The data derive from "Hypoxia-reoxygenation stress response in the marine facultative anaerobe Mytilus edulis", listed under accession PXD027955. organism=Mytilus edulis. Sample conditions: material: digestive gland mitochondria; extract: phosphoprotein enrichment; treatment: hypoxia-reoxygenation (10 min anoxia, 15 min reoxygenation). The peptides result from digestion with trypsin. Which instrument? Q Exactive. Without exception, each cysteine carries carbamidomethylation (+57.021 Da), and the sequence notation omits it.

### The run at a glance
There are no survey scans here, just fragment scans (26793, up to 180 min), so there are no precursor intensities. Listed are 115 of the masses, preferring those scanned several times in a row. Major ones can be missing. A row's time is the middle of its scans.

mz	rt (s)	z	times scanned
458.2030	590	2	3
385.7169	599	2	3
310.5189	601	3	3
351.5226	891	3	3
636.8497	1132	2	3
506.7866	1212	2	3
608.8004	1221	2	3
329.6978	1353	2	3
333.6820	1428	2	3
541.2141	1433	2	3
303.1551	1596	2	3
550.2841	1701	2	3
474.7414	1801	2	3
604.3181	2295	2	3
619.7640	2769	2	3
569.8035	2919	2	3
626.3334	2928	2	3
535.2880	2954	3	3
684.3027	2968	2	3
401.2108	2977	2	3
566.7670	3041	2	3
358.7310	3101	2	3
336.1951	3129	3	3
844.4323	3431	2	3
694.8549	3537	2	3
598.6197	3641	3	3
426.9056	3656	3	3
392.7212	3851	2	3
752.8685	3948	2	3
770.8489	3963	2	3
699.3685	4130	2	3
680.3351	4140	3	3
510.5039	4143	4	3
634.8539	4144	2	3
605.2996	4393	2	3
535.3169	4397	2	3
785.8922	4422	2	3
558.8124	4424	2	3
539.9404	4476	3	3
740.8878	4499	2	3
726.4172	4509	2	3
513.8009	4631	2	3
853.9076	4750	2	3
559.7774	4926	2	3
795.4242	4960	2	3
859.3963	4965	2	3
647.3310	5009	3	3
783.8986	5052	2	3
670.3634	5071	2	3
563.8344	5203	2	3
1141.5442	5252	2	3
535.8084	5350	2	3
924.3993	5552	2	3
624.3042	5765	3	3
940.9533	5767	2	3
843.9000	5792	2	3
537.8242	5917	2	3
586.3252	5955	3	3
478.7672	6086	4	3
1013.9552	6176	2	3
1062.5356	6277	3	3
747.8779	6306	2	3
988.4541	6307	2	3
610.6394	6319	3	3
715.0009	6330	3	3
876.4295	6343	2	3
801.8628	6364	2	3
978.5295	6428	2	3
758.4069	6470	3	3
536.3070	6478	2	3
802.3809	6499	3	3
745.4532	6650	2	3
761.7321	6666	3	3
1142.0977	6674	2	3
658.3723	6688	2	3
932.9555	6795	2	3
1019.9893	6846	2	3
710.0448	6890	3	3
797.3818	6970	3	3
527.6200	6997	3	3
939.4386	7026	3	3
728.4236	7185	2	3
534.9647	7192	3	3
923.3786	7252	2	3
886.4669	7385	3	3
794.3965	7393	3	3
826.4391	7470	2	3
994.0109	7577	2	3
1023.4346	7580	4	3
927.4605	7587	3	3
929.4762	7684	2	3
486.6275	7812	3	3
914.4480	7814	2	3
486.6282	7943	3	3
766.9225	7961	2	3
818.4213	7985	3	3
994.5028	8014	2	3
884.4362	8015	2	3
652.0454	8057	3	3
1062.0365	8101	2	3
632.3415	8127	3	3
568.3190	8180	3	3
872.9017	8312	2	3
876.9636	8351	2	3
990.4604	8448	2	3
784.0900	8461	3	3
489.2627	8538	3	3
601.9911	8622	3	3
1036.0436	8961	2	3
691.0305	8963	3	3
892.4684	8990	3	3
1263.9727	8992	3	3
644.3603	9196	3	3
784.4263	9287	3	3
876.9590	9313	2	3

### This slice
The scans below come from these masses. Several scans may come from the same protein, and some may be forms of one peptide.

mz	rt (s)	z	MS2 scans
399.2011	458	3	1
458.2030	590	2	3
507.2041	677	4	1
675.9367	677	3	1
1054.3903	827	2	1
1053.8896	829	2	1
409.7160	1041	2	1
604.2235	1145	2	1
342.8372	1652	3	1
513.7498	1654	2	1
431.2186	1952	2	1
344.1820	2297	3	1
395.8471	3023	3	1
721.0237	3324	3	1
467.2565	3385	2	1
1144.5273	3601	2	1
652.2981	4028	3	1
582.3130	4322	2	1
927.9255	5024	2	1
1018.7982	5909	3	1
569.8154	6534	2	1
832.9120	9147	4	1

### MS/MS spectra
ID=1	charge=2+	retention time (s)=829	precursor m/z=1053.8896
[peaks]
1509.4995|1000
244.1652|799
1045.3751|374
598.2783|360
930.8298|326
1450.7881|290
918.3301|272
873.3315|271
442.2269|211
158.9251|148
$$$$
Peak identities: 244.1652: y_2+, 598.2783: y_5+, 873.3315: y_15++, 1045.3751: precursor-NH3++, 1509.4995: b_13+
Possible identities:
1) MDDEDDRNNSSDDGCHPK 0.60

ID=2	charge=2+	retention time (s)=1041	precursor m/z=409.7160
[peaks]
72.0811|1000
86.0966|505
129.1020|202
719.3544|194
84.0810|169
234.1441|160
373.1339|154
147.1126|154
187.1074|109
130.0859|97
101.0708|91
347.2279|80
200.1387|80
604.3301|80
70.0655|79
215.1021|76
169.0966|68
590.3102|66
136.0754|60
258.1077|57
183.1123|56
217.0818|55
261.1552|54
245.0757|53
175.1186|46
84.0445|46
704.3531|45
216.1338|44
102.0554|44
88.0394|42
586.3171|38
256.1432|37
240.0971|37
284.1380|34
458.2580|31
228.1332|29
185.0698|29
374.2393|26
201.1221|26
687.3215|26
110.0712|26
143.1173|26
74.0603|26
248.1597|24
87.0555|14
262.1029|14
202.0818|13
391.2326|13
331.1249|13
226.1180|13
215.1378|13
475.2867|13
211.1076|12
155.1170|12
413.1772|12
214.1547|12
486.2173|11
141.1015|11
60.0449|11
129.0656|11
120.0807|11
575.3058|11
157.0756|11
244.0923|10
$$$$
Peak identities: 60.0449: immonium S, 72.0811: immonium V, 84.0445: immonium E-H2O, 84.0810: immonium K-NH3, 86.0966: immonium L/I, 88.0394: immonium D, 101.0708: immonium Q, 102.0554: immonium E, 129.1020: y_1-H2O+, 130.0859: y_1-NH3+, 147.1126: y_1+, 183.1123: int(IS-H2O), 187.1074: a_2+, 201.1221: int(IS), 215.1021: b_2+, 216.1338: y_2-H2O+, 217.0818: int(DE-CO), 234.1441: y_2+, 240.0971: int(EQ-H2O), 245.0757: int(DE), 258.1077: int(EQ), 347.2279: y_3+, 373.1339: int(DEQ), 458.2580: y_4-NH3+, 475.2867: y_4+, 486.2173: int(DEQI), 586.3171: y_5-H2O+, 604.3301: y_5+, 719.3544: y_6+
Possible identities:
1) VDEQISK 0.99

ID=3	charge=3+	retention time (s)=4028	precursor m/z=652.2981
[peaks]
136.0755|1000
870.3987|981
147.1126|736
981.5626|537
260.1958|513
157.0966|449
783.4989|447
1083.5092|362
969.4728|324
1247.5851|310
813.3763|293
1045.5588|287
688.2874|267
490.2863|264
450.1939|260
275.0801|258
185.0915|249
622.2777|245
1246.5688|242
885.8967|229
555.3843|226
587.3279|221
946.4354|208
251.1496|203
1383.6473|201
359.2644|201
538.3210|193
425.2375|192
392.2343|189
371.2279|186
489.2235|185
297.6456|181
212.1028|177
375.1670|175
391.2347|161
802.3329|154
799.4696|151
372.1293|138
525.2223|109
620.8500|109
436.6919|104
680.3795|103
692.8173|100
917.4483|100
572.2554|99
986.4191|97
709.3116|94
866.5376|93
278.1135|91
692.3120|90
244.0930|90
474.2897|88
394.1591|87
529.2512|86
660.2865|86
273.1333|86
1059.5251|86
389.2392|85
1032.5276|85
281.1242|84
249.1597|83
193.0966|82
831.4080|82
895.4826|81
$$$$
Peak identities: 136.0755: immonium Y, 147.1126: y_1+, 157.0966: a_2+, 185.0915: b_2+, 212.1028: int(PN), 251.1496: int(IH), 260.1958: y_2+, 275.0801: int(NC), 278.1135: int(YN), 281.1242: b_3-H2O+, 371.2279: y_3-H2O+, 389.2392: y_3+, 394.1591: int(YTE), 436.6919: b_7++, 490.2863: y_4+, 525.2223: int(NCIH), 572.2554: b_5+, 622.2777: int(PNCIH), 692.3120: y_11++, 692.8173: y_11++ isotope, 709.3116: b_6+, 813.3763: y_6+, 870.3987: y_7+, 885.8967: y_14++, 969.4728: y_8+, 986.4191: b_8+, 1083.5092: y_9+, 1246.5688: y_10+, 1383.6473: y_11+
Possible identities:
1) SPNCIHYNVGCYTELK 0.99

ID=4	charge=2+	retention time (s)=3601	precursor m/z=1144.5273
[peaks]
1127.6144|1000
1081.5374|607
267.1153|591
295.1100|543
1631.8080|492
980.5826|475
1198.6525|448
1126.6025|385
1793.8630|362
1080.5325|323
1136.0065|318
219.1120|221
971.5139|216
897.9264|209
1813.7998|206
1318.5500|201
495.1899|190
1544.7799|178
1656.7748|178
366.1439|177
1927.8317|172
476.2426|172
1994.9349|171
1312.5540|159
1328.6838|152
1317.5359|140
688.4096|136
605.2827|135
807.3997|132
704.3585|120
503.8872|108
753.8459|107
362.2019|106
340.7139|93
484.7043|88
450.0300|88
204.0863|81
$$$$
Peak identities: 267.1153: a_2+, 295.1100: b_2+, 362.2019: y_3+, 366.1439: b_3+, 476.2426: y_4+, 495.1899: b_4+, 605.2827: y_5+, 704.3585: y_6+, 971.5139: y_9+, 1127.6144: y_10+, 1136.0065: precursor-NH3++, 1198.6525: y_11+, 1317.5359: b_11+, 1318.5500: b_11+ isotope, 1793.8630: y_16+
Possible identities:
1) YMAEYSSEEARPGIVENSQK 0.99

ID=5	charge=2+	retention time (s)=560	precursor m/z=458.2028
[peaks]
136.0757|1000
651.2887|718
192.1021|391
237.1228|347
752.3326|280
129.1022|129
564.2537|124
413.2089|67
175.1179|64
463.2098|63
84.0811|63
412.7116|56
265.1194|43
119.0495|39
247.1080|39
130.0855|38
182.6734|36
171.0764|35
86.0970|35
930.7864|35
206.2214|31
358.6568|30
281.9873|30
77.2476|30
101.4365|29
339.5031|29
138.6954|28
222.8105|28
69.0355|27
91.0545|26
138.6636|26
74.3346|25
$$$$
Peak identities: 136.0757: immonium Y, 175.1179: y_1+, 237.1228: a_2+, 247.1080: b_2-H2O+, 265.1194: b_2+, 463.2098: y_3+, 564.2537: y_4+, 651.2887: y_5+, 752.3326: y_6+
Possible identities:
1) YTSTCQR 0.99

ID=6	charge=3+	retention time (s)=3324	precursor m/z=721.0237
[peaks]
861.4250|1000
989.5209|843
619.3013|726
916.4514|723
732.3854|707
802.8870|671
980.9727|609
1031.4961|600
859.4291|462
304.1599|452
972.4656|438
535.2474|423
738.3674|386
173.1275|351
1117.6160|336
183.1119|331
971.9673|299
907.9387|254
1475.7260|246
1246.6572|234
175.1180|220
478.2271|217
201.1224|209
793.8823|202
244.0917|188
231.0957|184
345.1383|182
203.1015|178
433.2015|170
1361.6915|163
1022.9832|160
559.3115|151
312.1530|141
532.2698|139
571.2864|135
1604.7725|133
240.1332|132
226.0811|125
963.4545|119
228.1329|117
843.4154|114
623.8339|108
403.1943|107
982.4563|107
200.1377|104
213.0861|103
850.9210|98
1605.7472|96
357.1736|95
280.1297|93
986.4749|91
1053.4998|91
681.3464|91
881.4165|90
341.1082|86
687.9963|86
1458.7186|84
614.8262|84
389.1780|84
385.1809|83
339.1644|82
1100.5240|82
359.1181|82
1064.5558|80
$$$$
Peak identities: 173.1275: a_2+, 175.1180: y_1+, 183.1119: b_2-H2O+, 200.1377: int(NL-CO), 201.1224: b_2+, 203.1015: int(TE-CO), 213.0861: int(TE-H2O), 226.0811: int(EN-H2O), 228.1329: int(NL), 231.0957: int(TE), 244.0917: int(EN), 304.1599: y_2+, 312.1530: b_3-H2O+, 339.1644: int(ENL-H2O), 341.1082: int(END-H2O), 345.1383: int(TEN), 357.1736: int(ENL), 359.1181: int(END), 433.2015: y_3+, 532.2698: y_4+, 559.3115: y_9++, 614.8262: y_10-H2O++, 619.3013: y_5+, 623.8339: y_10++, 681.3464: y_11++, 687.9963: y_17+++, 732.3854: y_6+, 738.3674: y_12++, 793.8823: y_13-H2O++, 802.8870: y_13++, 843.4154: y_7-H2O+, 850.9210: y_14-NH3++, 859.4291: y_14++, 861.4250: y_7+, 907.9387: y_15-NH3++, 916.4514: y_15++, 971.9673: y_16-H2O++, 972.4656: y_16-NH3++, 980.9727: y_16++, 989.5209: y_8+, 1022.9832: y_17-NH3++, 1031.4961: y_17++, 1117.6160: y_9+, 1246.6572: y_10+, 1361.6915: y_11+, 1475.7260: y_12+, 1604.7725: y_13+
Possible identities:
1) VTENLENDEKKELSVEER 0.99

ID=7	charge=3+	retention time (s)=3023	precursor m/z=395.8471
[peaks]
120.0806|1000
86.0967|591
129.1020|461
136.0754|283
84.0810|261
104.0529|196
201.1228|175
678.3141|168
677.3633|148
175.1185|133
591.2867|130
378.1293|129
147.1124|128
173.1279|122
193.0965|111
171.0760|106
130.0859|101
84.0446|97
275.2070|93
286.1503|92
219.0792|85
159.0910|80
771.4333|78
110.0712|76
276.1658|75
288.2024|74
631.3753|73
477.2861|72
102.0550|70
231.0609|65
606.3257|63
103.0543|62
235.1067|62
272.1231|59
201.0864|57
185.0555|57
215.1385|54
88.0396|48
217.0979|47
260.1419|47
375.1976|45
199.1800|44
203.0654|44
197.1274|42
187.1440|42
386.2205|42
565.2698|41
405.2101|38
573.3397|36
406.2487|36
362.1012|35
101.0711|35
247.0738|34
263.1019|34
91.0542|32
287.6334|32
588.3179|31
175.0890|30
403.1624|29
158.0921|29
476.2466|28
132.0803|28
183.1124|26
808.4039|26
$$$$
Peak identities: 84.0446: immonium E-H2O, 84.0810: immonium K-NH3, 88.0396: immonium D, 102.0550: immonium E, 104.0529: immonium M, 120.0806: immonium F, 129.1020: y_1-H2O+, 130.0859: y_1-NH3+, 147.1124: y_1+, 235.1067: a_2+, 263.1019: b_2+, 272.1231: int(AEA), 275.2070: y_2+, 362.1012: int(DDM), 378.1293: b_3+, 403.1624: int(MAEA), 406.2487: y_3+, 477.2861: y_4+, 588.3179: y_5-H2O+, 606.3257: y_5+, 677.3633: y_6+, 808.4039: y_7+
Possible identities:
1) FDDMAEAMKK 0.99

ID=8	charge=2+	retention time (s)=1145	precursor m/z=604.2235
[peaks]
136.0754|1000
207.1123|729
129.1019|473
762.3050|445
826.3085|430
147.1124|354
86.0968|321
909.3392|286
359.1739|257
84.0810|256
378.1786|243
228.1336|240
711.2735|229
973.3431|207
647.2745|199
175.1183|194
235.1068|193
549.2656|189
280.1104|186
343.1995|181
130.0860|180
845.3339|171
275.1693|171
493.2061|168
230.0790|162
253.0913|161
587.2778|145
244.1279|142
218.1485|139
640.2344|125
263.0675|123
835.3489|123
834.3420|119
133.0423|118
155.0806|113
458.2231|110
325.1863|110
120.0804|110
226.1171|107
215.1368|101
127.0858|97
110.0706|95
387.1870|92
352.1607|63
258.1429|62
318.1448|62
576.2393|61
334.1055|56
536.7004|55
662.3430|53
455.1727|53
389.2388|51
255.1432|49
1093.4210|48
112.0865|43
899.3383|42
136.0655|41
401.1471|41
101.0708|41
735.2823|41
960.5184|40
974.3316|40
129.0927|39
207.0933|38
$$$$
Peak identities: 84.0810: immonium K-NH3, 129.1019: y_1-H2O+, 130.0860: y_1-NH3+, 133.0423: immonium C(cam), 136.0754: immonium Y, 147.1124: y_1+, 207.1123: a_2+, 218.1485: y_2+, 235.1068: b_2+, 318.1448: b_3-CH4SO+, 334.1055: int(M[Oxidation]DA), 378.1786: y_3+, 493.2061: y_4+, 576.2393: y_5-CH4SO+, 640.2344: y_5+, 647.2745: y_6-CH4SO+, 711.2735: y_6+, 762.3050: y_7-CH4SO+, 826.3085: y_7+, 909.3392: y_8-CH4SO+, 973.3431: y_8+
Possible identities:
1) AYM[Oxidation]DAM[Oxidation]DCAK 0.99

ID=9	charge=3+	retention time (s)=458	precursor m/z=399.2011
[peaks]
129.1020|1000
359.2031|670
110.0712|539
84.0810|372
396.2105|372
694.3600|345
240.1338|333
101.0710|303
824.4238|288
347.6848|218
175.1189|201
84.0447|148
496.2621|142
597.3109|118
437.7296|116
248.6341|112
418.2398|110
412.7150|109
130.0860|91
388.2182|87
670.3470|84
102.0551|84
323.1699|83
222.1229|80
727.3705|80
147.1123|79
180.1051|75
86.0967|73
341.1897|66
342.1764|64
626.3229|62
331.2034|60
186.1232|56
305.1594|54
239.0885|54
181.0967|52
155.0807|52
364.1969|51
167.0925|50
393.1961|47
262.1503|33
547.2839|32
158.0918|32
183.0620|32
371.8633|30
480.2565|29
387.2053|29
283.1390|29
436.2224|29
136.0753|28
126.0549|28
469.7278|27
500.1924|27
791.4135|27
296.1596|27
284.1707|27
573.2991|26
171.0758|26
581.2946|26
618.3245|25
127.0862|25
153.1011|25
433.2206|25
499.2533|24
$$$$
Peak identities: 84.0447: immonium E-H2O, 84.0810: immonium K-NH3, 102.0551: a_1+, 110.0712: immonium H, 158.0918: y_1-NH3+, 175.1189: y_1+, 180.1051: y_3++, 240.1338: b_2-H2O+, 248.6341: y_4++, 262.1503: y_2+, 296.1596: int(PPT), 341.1897: y_3-H2O+, 342.1764: y_3-NH3+, 347.6848: y_6++, 359.2031: y_3+, 387.2053: y_7-H2O++, 393.1961: precursor-H2O+++, 396.2105: y_7++, 433.2206: int(PPTH), 437.7296: y_8-CH4SO++, 469.7278: y_8++, 496.2621: y_4+, 597.3109: y_5+, 694.3600: y_6+, 791.4135: y_7+
Possible identities:
1) EKM[Oxidation]PPTHPSR 0.99

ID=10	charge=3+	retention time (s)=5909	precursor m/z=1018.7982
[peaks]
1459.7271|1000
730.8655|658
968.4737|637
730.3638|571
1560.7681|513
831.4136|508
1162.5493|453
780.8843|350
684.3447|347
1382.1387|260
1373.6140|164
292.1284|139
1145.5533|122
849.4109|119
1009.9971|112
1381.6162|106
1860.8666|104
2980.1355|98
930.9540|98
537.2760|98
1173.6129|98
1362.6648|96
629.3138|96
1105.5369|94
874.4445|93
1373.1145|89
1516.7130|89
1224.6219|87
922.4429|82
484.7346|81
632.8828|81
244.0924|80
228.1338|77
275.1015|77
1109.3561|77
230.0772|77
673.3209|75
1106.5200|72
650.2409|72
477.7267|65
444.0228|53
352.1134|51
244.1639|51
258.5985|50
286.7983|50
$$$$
Peak identities: 228.1338: int(NI), 230.0772: int(DN), 244.0924: int(QD), 275.1015: b_2-NH3+, 292.1284: b_2+, 484.7346: y_8++, 537.2760: y_5+, 629.3138: y_11-H2O++, 650.2409: b_5+, 673.3209: y_12-NH3++, 684.3447: y_6+, 730.3638: y_13++, 730.8655: y_13++ isotope, 780.8843: y_14++, 831.4136: y_7+, 922.4429: y_17-NH3++, 930.9540: y_17++, 968.4737: y_8+, 1105.5369: y_9+, 1145.5533: y_21++, 1162.5493: y_10+, 1362.6648: y_12+, 1373.1145: y_25-H2O++, 1373.6140: y_25-NH3++, 1459.7271: y_13+, 1560.7681: y_14+
Possible identities:
1) YQDNEDSN[Deamidated]NINSVTPSIGHHFFGTFGR 0.40
2) YQDNEDSNN[Deamidated]INSVTPSIGHHFFGTFGR 0.35
3) YQDNEDSNNINSVTPSIGHHFFGTFGR with an M+1 precursor 0.05
4) YQDNEDSNNIN[Deamidated]SVTPSIGHHFFGTFGR 0.05

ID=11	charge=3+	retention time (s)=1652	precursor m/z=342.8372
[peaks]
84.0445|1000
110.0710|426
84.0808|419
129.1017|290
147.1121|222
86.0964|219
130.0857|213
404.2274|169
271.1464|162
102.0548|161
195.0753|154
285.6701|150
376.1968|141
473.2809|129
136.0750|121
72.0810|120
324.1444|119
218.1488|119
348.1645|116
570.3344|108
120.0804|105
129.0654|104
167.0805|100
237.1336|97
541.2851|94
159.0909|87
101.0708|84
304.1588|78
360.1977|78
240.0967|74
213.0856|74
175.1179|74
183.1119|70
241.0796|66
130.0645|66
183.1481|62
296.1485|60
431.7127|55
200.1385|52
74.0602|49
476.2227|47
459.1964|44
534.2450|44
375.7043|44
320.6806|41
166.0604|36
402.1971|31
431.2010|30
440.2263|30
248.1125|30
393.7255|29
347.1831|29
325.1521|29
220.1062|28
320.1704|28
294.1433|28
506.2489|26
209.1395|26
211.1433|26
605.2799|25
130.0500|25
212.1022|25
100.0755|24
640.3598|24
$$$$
Peak identities: 72.0810: immonium V, 74.0602: y_1++, 84.0445: immonium E-H2O, 84.0808: immonium K-NH3, 101.0708: immonium Q, 102.0548: a_1+, 110.0710: immonium H, 129.1017: y_1-H2O+, 130.0857: y_1-NH3+, 147.1121: y_1+, 159.0909: immonium W, 200.1385: y_2-H2O+, 218.1488: y_2+, 241.0796: b_2-H2O+, 271.1464: y_4++, 320.6806: y_5++, 376.1968: y_6-NH3++, 404.2274: y_3+, 440.2263: y_7-H2O++, 541.2851: y_4+, 640.3598: y_5+
Possible identities:
1) EEQVHWAK 0.99

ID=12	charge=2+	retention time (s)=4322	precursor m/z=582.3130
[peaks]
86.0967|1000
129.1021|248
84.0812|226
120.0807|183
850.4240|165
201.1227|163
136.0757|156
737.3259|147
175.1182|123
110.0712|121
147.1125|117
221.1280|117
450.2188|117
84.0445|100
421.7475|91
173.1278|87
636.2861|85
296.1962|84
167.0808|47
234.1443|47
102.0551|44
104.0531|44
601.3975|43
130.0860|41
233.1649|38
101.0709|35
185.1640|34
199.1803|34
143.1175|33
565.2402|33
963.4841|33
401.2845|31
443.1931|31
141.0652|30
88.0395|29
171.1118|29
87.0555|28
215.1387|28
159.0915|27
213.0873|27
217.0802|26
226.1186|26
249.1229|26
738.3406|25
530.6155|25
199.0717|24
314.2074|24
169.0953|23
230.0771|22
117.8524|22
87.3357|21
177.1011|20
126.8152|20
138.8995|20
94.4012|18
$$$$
Peak identities: 84.0812: immonium K-NH3, 86.0967: immonium L/I, 88.0395: immonium D, 129.1021: y_1-H2O+, 130.0860: y_1-NH3+, 147.1125: y_1+, 173.1278: a_2+, 199.0717: int(DT-H2O), 201.1227: b_2+, 215.1387: int(LT), 217.0802: int(DT), 234.1443: y_2+, 296.1962: b_3-H2O+, 314.2074: b_3+, 450.2188: y_4+, 565.2402: y_5+, 636.2861: y_6+, 737.3259: y_7+, 850.4240: y_8+, 963.4841: y_9+
Possible identities:
1) LSILTADTDSK 0.99

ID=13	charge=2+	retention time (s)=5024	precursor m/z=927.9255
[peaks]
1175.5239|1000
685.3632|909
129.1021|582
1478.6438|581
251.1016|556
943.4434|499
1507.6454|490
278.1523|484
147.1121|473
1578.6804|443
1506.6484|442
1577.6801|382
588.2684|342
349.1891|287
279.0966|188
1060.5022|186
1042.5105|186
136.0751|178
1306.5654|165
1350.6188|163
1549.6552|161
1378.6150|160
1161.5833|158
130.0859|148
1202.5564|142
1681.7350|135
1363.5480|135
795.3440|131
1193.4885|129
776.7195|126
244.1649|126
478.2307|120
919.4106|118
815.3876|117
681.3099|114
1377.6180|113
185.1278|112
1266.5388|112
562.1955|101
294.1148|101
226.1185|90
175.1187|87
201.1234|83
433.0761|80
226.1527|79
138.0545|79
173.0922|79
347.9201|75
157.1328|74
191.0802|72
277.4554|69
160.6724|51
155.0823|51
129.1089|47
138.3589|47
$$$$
Peak identities: 129.1021: y_1-H2O+, 130.0859: y_1-NH3+, 147.1121: y_1+, 157.1328: a_2+, 185.1278: b_2+, 278.1523: y_2+, 349.1891: y_3+, 478.2307: y_4+, 588.2684: b_10++, 919.4106: precursor-NH3++, 1060.5022: b_9+, 1175.5239: b_10+, 1306.5654: b_11+, 1478.6438: a_13+, 1506.6484: b_13+, 1507.6454: b_13+ isotope, 1577.6801: b_14+, 1578.6804: b_14+ isotope
Possible identities:
1) IAEQAERFDDMAEAMK 0.99

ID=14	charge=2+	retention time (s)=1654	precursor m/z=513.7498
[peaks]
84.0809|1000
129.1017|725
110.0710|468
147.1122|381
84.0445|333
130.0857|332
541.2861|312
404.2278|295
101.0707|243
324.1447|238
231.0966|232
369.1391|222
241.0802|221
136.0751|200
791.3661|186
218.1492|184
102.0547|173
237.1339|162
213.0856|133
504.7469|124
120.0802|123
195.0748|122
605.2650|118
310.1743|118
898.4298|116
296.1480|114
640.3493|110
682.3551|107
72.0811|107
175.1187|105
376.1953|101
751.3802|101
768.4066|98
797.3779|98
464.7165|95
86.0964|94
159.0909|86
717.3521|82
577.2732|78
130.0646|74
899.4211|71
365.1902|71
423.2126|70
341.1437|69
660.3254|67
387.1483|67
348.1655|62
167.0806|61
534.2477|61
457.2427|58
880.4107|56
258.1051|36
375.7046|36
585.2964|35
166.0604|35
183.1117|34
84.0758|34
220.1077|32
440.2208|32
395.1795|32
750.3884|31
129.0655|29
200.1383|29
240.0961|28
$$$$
Same neutral mass as scan 11, at another charge and at about the same time. Recurring here: scan 11's y_1+, y_2+, y_3+, y_4+ and y_5+.
Peak identities: 72.0811: immonium V, 84.0445: immonium E-H2O, 84.0809: immonium K-NH3, 101.0707: immonium Q, 102.0547: a_1+, 110.0710: immonium H, 129.1017: y_1-H2O+, 130.0857: y_1-NH3+, 147.1122: y_1+, 159.0909: immonium W, 200.1383: y_2-H2O+, 218.1492: y_2+, 231.0966: a_2+, 237.1339: int(VH), 240.0961: int(EQ-H2O), 241.0802: b_2-H2O+, 258.1051: int(EQ), 296.1480: int(HW-CO), 324.1447: int(HW), 365.1902: int(QVH), 369.1391: b_3-H2O+, 376.1953: y_6-NH3++, 387.1483: b_3+, 395.1795: int(HWA), 404.2278: y_3+, 423.2126: int(VHW), 440.2208: y_7-H2O++, 504.7469: precursor-H2O++, 541.2861: y_4+, 605.2650: b_5-H2O+, 640.3493: y_5+, 751.3802: y_6-NH3+, 768.4066: y_6+
Possible identities:
1) EEQVHWAK 0.90
Looks chimeric with: KTDGPAFYK [z=2] - 310.1743: y_2+, 457.2427: y_3+, 682.3551: y_6+, 717.3521: b_7+, 797.3779: y_7+, 880.4107: b_8+, 898.4298: y_8+

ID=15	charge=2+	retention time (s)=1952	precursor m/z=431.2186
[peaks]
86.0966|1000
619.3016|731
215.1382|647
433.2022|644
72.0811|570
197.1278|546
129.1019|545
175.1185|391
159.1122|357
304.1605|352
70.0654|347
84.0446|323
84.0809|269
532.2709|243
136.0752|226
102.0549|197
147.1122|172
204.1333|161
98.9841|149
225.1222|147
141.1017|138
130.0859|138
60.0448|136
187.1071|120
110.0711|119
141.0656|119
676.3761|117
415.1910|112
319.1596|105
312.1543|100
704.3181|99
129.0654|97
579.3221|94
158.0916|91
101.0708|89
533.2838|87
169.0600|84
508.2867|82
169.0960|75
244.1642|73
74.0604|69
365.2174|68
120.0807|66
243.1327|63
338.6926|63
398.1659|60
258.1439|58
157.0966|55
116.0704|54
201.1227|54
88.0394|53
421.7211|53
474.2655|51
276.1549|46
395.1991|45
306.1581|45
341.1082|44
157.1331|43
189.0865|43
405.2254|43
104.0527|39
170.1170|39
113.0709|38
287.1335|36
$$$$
Against scan 6, this peptide measures about 1299.63 Da lighter. Recurring here: scan 6's y_1+, y_2+, y_3+, y_4+ and y_5+.
Peak identities: 60.0448: immonium S, 72.0811: immonium V, 84.0446: immonium E-H2O, 86.0966: immonium L/I, 102.0549: a_1+, 158.0916: y_1-NH3+, 159.1122: int(SV-CO), 169.0960: int(SV-H2O), 175.1185: y_1+, 187.1071: int(SV), 201.1227: int(LS), 215.1382: a_2+, 225.1222: b_2-H2O+, 243.1327: b_2+, 287.1335: y_2-NH3+, 304.1605: y_2+, 312.1543: b_3-H2O+, 415.1910: y_3-H2O+, 433.2022: y_3+, 532.2709: y_4+, 619.3016: y_5+
Possible identities:
1) ELSVEER 0.99

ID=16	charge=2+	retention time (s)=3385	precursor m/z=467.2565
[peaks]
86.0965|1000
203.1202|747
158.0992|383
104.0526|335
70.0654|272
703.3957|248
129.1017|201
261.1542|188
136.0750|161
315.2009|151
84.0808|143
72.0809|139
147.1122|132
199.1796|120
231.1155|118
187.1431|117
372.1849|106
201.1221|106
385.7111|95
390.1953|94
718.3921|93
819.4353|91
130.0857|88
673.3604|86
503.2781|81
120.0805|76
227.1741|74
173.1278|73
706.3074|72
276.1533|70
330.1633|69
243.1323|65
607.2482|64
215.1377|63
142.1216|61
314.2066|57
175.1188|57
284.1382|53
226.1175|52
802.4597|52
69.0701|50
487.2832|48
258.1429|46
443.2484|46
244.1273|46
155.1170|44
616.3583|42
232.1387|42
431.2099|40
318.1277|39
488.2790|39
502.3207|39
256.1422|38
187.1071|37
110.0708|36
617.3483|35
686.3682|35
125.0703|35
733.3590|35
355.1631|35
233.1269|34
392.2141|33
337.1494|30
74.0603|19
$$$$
Peak identities: 72.0809: immonium V, 84.0808: immonium K-NH3, 86.0965: immonium L/I, 104.0526: immonium M, 129.1017: y_1-H2O+, 130.0857: y_1-NH3+, 147.1122: y_1+, 173.1278: int(SL-CO), 187.1071: int(VS), 199.1796: int(LI-CO), 201.1221: int(SL), 203.1202: a_2+, 215.1377: int(IE-CO), 227.1741: int(LI), 231.1155: b_2+, 243.1323: int(IE), 244.1273: y_2-NH3+, 261.1542: y_2+, 314.2066: int(SLI), 372.1849: y_3-H2O+, 390.1953: y_3+, 443.2484: int(SLIE), 503.2781: y_4+, 616.3583: y_5+, 673.3604: b_6+, 686.3682: y_6-NH3+, 703.3957: y_6+, 802.4597: y_7+
Possible identities:
1) MVSLIENK 0.99

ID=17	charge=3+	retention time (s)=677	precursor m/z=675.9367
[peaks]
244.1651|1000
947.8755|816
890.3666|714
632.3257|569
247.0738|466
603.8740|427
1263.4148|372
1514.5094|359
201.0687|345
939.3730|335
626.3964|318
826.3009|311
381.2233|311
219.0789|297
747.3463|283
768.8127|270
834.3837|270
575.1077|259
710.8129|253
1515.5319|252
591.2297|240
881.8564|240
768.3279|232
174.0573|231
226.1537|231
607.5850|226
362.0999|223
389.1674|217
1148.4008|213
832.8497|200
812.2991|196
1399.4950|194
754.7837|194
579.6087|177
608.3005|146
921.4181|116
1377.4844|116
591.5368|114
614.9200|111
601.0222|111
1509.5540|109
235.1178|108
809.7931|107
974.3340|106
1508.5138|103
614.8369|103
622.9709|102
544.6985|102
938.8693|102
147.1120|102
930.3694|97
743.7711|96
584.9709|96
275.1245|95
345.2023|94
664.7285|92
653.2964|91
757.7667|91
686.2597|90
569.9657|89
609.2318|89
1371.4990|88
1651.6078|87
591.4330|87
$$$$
Peak identities: 147.1120: y_1+, 219.0789: a_2+, 226.1537: y_2-H2O+, 235.1178: int(HP), 244.1651: y_2+, 247.0738: b_2+, 275.1245: int(HH), 362.0999: b_3+, 381.2233: y_3+, 389.1674: int(GGHH), 632.3257: y_6+, 653.2964: y_12++, 710.8129: y_13++, 747.3463: y_7+, 768.3279: y_14++, 832.8497: y_15++, 834.3837: y_8+, 881.8564: y_16-NH3++, 890.3666: y_16++, 921.4181: y_9+, 938.8693: y_17-H2O++, 939.3730: y_17-NH3++, 947.8755: y_17++, 1508.5138: b_14+
Possible identities:
1) MDDEDDRNNSSDGGHHPK 0.99

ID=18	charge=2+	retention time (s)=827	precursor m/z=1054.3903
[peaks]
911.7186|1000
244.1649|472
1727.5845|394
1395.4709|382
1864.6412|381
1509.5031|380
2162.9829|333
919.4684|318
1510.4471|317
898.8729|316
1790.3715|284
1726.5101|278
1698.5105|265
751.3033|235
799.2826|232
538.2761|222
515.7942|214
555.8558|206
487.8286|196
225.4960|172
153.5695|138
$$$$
Peak identities: 244.1649: y_2+, 751.3033: y_13++, 1509.5031: b_13+
Possible identities:
1) MDDEDDRNNSSDDGCHPK with an M+1 precursor 0.60

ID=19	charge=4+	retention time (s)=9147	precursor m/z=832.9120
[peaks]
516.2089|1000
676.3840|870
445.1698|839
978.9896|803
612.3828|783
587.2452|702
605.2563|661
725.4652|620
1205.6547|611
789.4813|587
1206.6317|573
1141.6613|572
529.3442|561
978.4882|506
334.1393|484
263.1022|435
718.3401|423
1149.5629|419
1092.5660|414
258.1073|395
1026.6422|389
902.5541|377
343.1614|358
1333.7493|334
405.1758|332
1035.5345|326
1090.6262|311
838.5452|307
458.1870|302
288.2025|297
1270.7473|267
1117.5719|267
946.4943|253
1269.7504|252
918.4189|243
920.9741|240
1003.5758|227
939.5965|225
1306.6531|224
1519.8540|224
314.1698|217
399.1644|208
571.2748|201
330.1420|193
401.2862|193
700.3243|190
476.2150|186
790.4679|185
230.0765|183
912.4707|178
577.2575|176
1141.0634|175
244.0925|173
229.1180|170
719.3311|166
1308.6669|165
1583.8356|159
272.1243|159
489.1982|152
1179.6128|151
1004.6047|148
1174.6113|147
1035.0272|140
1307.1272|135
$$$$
Peak identities: 229.1180: int(LD), 230.0765: int(DN), 244.0925: int(DQ), 258.1073: int(QE), 263.1022: int(FD), 288.2025: y_2+, 314.1698: int(IAE), 330.1420: b_3-H2O+, 334.1393: int(AFD), 343.1614: int(LDN), 401.2862: y_3+, 405.1758: int(AFDA), 445.1698: b_4-H2O+, 458.1870: int(DNLD), 516.2089: b_5-H2O+, 529.3442: y_4+, 577.2575: a_6+, 587.2452: b_6-H2O+, 605.2563: b_6+, 612.3828: y_5-CH4SO+, 676.3840: y_5+, 700.3243: b_7-H2O+, 718.3401: b_7+, 725.4652: y_6-CH4SO+, 838.5452: y_7-CH4SO+, 902.5541: y_7+, 912.4707: y_15-NH3++, 918.4189: b_9+, 920.9741: y_15++, 939.5965: y_8-CH4SO+, 946.4943: y_16-CH4SO++, 978.4882: y_16++, 978.9896: y_16++ isotope, 1035.0272: y_17++, 1035.5345: y_17++ isotope, 1090.6262: y_9+, 1117.5719: y_19-CH4SO++, 1141.6613: y_10-CH4SO+, 1149.5629: y_19++, 1205.6547: y_10+, 1269.7504: y_11-CH4SO+, 1270.7473: y_11-CH4SO+ isotope, 1333.7493: y_11+, 1519.8540: y_13-CH4SO+, 1583.8356: y_13+
Possible identities:
1) EAFDAAIAELDNLDQESYKDSTLIM[Oxidation]QLLR 0.99

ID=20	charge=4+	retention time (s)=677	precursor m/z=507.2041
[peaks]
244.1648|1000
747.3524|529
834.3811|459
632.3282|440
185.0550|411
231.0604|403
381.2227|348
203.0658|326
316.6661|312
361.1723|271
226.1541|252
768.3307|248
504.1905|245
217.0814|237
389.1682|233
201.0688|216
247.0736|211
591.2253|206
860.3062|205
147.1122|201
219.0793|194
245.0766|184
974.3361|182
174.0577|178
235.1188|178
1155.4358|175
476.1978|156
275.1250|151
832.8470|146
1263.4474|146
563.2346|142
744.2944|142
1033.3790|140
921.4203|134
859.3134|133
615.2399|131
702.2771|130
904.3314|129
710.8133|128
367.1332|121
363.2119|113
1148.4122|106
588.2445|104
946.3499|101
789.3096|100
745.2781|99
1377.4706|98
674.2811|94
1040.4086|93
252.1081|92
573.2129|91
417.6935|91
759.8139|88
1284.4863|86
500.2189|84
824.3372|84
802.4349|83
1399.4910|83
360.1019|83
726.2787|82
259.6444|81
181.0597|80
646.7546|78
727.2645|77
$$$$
The same neutral mass as scan 17, in a different charge state and at about the same time. The peaks in common include that scan's y_3+, y_6+, y_7+, y_8+, y_9+, y_13++, y_14++ and y_15++.
Peak identities: 147.1122: y_1+, 185.0550: int(SD-H2O), 203.0658: int(SD), 217.0814: int(DE-CO), 219.0793: a_2+, 226.1541: y_2-H2O+, 231.0604: int(DD), 235.1188: int(HP), 244.1648: y_2+, 245.0766: int(DE), 247.0736: b_2+, 252.1081: int(GGH), 259.6444: y_4++, 275.1250: int(HH), 316.6661: y_6++, 360.1019: int(DDE), 363.2119: y_3-H2O+, 367.1332: int(DGGH), 381.2227: y_3+, 389.1682: int(GGHH), 417.6935: y_8++, 500.2189: int(DRNN), 632.3282: y_6+, 710.8133: y_13++, 747.3524: y_7+, 759.8139: y_14-NH3++, 768.3307: y_14++, 824.3372: y_15-NH3++, 832.8470: y_15++, 834.3811: y_8+, 921.4203: y_9+
Possible identities:
1) MDDEDDRNNSSDGGHHPK 0.99

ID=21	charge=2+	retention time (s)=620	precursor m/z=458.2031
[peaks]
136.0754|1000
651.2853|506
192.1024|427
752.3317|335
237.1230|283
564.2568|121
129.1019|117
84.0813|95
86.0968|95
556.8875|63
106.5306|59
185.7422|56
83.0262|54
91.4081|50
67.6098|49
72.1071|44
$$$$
Same precursor as scan 5. Shared peaks include scan 5's y_4+, y_5+ and y_6+.
Peak identities: 136.0754: immonium Y, 237.1230: a_2+, 564.2568: y_4+, 651.2853: y_5+, 752.3317: y_6+
Possible identities:
1) YTSTCQR 0.95

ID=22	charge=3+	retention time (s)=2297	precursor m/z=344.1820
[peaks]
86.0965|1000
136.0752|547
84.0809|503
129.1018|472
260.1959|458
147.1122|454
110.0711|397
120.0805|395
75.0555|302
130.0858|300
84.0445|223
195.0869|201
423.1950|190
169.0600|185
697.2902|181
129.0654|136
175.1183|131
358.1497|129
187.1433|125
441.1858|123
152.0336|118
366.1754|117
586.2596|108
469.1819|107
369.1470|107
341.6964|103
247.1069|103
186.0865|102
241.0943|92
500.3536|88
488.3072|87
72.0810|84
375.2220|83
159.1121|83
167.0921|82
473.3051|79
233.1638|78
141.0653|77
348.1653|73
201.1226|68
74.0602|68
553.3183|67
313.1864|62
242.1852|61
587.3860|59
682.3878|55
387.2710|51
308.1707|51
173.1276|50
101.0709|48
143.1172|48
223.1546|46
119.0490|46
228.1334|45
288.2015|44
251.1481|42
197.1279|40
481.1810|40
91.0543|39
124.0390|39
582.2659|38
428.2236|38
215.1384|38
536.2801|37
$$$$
Peak identities: 74.0602: y_1++, 84.0445: immonium Q-NH3, 84.0809: immonium K-NH3, 86.0965: immonium L/I, 101.0709: immonium Q, 110.0711: immonium H, 129.1018: y_1-H2O+, 130.0858: y_1-NH3+, 136.0752: immonium Y, 147.1122: y_1+, 167.0921: int(GH-CO), 169.0600: b_2-NH3+, 186.0865: b_2+, 195.0869: int(GH), 223.1546: int(HI-CO), 228.1334: y_6+++, 242.1852: y_2-H2O+, 251.1481: int(HI), 260.1959: y_2+, 308.1707: int(GHI), 313.1864: y_5++, 341.6964: y_6++, 358.1497: int(YGH), 366.1754: int(HID), 375.2220: y_3+, 423.1950: int(GHID), 488.3072: y_4+, 682.3878: y_6+
Possible identities:
1) GQYGHIDLK 0.99

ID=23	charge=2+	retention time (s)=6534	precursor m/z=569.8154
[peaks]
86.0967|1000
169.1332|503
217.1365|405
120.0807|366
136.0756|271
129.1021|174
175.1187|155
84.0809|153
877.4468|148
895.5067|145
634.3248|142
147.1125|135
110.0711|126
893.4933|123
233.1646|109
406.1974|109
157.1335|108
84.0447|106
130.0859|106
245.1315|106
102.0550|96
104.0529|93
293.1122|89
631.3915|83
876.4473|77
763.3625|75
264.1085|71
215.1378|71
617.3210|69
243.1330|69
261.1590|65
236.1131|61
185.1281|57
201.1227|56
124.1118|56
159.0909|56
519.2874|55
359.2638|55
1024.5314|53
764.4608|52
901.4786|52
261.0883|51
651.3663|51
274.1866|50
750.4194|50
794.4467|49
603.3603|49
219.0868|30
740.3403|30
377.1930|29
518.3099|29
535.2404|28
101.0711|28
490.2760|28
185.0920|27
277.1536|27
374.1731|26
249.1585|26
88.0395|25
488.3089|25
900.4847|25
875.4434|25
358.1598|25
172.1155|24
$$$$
Peak identities: 84.0447: immonium E-H2O, 84.0809: immonium K-NH3, 86.0967: immonium L/I, 102.0550: immonium E, 104.0529: immonium M, 129.1021: y_1-H2O+, 130.0859: y_1-NH3+, 136.0756: immonium Y, 147.1125: y_1+, 217.1365: a_2+, 245.1315: b_2+, 359.2638: y_3+, 374.1731: b_3+, 406.1974: int(ELY), 488.3089: y_4+, 535.2404: int(ELYE), 651.3663: y_5+, 764.4608: y_6+, 893.4933: y_7+, 1024.5314: y_8+
Possible identities:
1) LMELYELVK with an M+1 precursor 0.95

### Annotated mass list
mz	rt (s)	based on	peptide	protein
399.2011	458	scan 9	EKM[Oxidation]PPTHPSR	YWHAB_Q_Z (A0A8S3TGS3)
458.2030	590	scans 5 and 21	YTSTCQR	Apextrin C-terminal domain-containing protein (A0A8S3S184)
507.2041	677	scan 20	MDDEDDRNNSSDGGHHPK	Apextrin C-terminal domain-containing protein (A0A8S3S184)
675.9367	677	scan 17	MDDEDDRNNSSDGGHHPK	Apextrin C-terminal domain-containing protein (A0A8S3S184)
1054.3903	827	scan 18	MDDEDDRNNSSDDGCHPK with an M+1 precursor (uncertain)	Apextrin C-terminal domain-containing protein (A0A8S3S184), if the peptide is right
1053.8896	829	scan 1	MDDEDDRNNSSDDGCHPK (uncertain)	Apextrin C-terminal domain-containing protein (A0A8S3S184), if the peptide is right
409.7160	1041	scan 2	VDEQISK	Tetraspanin (A0A8S3TXL2)
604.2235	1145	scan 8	AYM[Oxidation]DAM[Oxidation]DCAK	YWHAB_Q_Z (A0A8S3TGS3)
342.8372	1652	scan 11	EEQVHWAK	YWHAB_Q_Z (A0A8S3TGS3)
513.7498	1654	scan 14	EEQVHWAK	YWHAB_Q_Z (A0A8S3TGS3)
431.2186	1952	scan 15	ELSVEER	YWHAB_Q_Z (A0A8S3TGS3)
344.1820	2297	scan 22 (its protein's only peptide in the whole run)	GQYGHIDLK	Copper amine oxidase catalytic domain-containing protein (A0A8S3T9J3) (rests on one peptide)
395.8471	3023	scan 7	FDDMAEAMKK	YWHAB_Q_Z (A0A8S3TGS3)
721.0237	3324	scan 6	VTENLENDEKKELSVEER	YWHAB_Q_Z (A0A8S3TGS3)
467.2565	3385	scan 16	MVSLIENK	YWHAB_Q_Z (A0A8S3TGS3)
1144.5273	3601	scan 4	YMAEYSSEEARPGIVENSQK	YWHAB_Q_Z (A0A8S3TGS3)
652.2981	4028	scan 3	SPNCIHYNVGCYTELK	Tetraspanin (A0A8S3TXL2)
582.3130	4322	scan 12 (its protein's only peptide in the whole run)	LSILTADTDSK	DCTN2 (A0A8S3RZC4) (rests on one peptide)
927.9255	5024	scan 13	IAEQAERFDDMAEAMK	YWHAB_Q_Z (A0A8S3TGS3)
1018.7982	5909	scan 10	YQDNEDSN[Deamidated]NINSVTPSIGHHFFGTFGR (uncertain)	Apextrin C-terminal domain-containing protein (A0A8S3S184)
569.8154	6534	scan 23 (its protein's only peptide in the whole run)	LMELYELVK with an M+1 precursor	DCTN2 (A0A8S3RZC4) (rests on one peptide)
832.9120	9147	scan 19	EAFDAAIAELDNLDQESYKDSTLIM[Oxidation]QLLR	YWHAB_Q_Z (A0A8S3TGS3)

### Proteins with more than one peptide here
- Scans 2 and 3: 2 peptides of Tetraspanin (MEDL_50794, A0A8S3TXL2). These scans cover residues 110-116 and 168-183 of its 225 residues.
- Scans 4, 6, 7, 8, 9, 11, 13, 14, 15, 16 and 19: 10 peptides of YWHAB_Q_Z (MEDL_42393, A0A8S3TGS3). These scans cover residues 7-49, 69-76, 136-175 and 202-230 of its 248 residues.
- Scans 5, 10, 17, 20 and 21: 3 peptides of Apextrin C-terminal domain-containing protein (MEDL_28642, A0A8S3S184). These scans cover residues 43-69, 167-173 and 449-466 of its 479 residues. Scans 1 and 18 may belong here too.
- Scans 12 and 23: 2 peptides of DCTN2 (MEDL_27617, A0A8S3RZC4). These scans cover residues 146-156 and 210-218 of its 586 residues.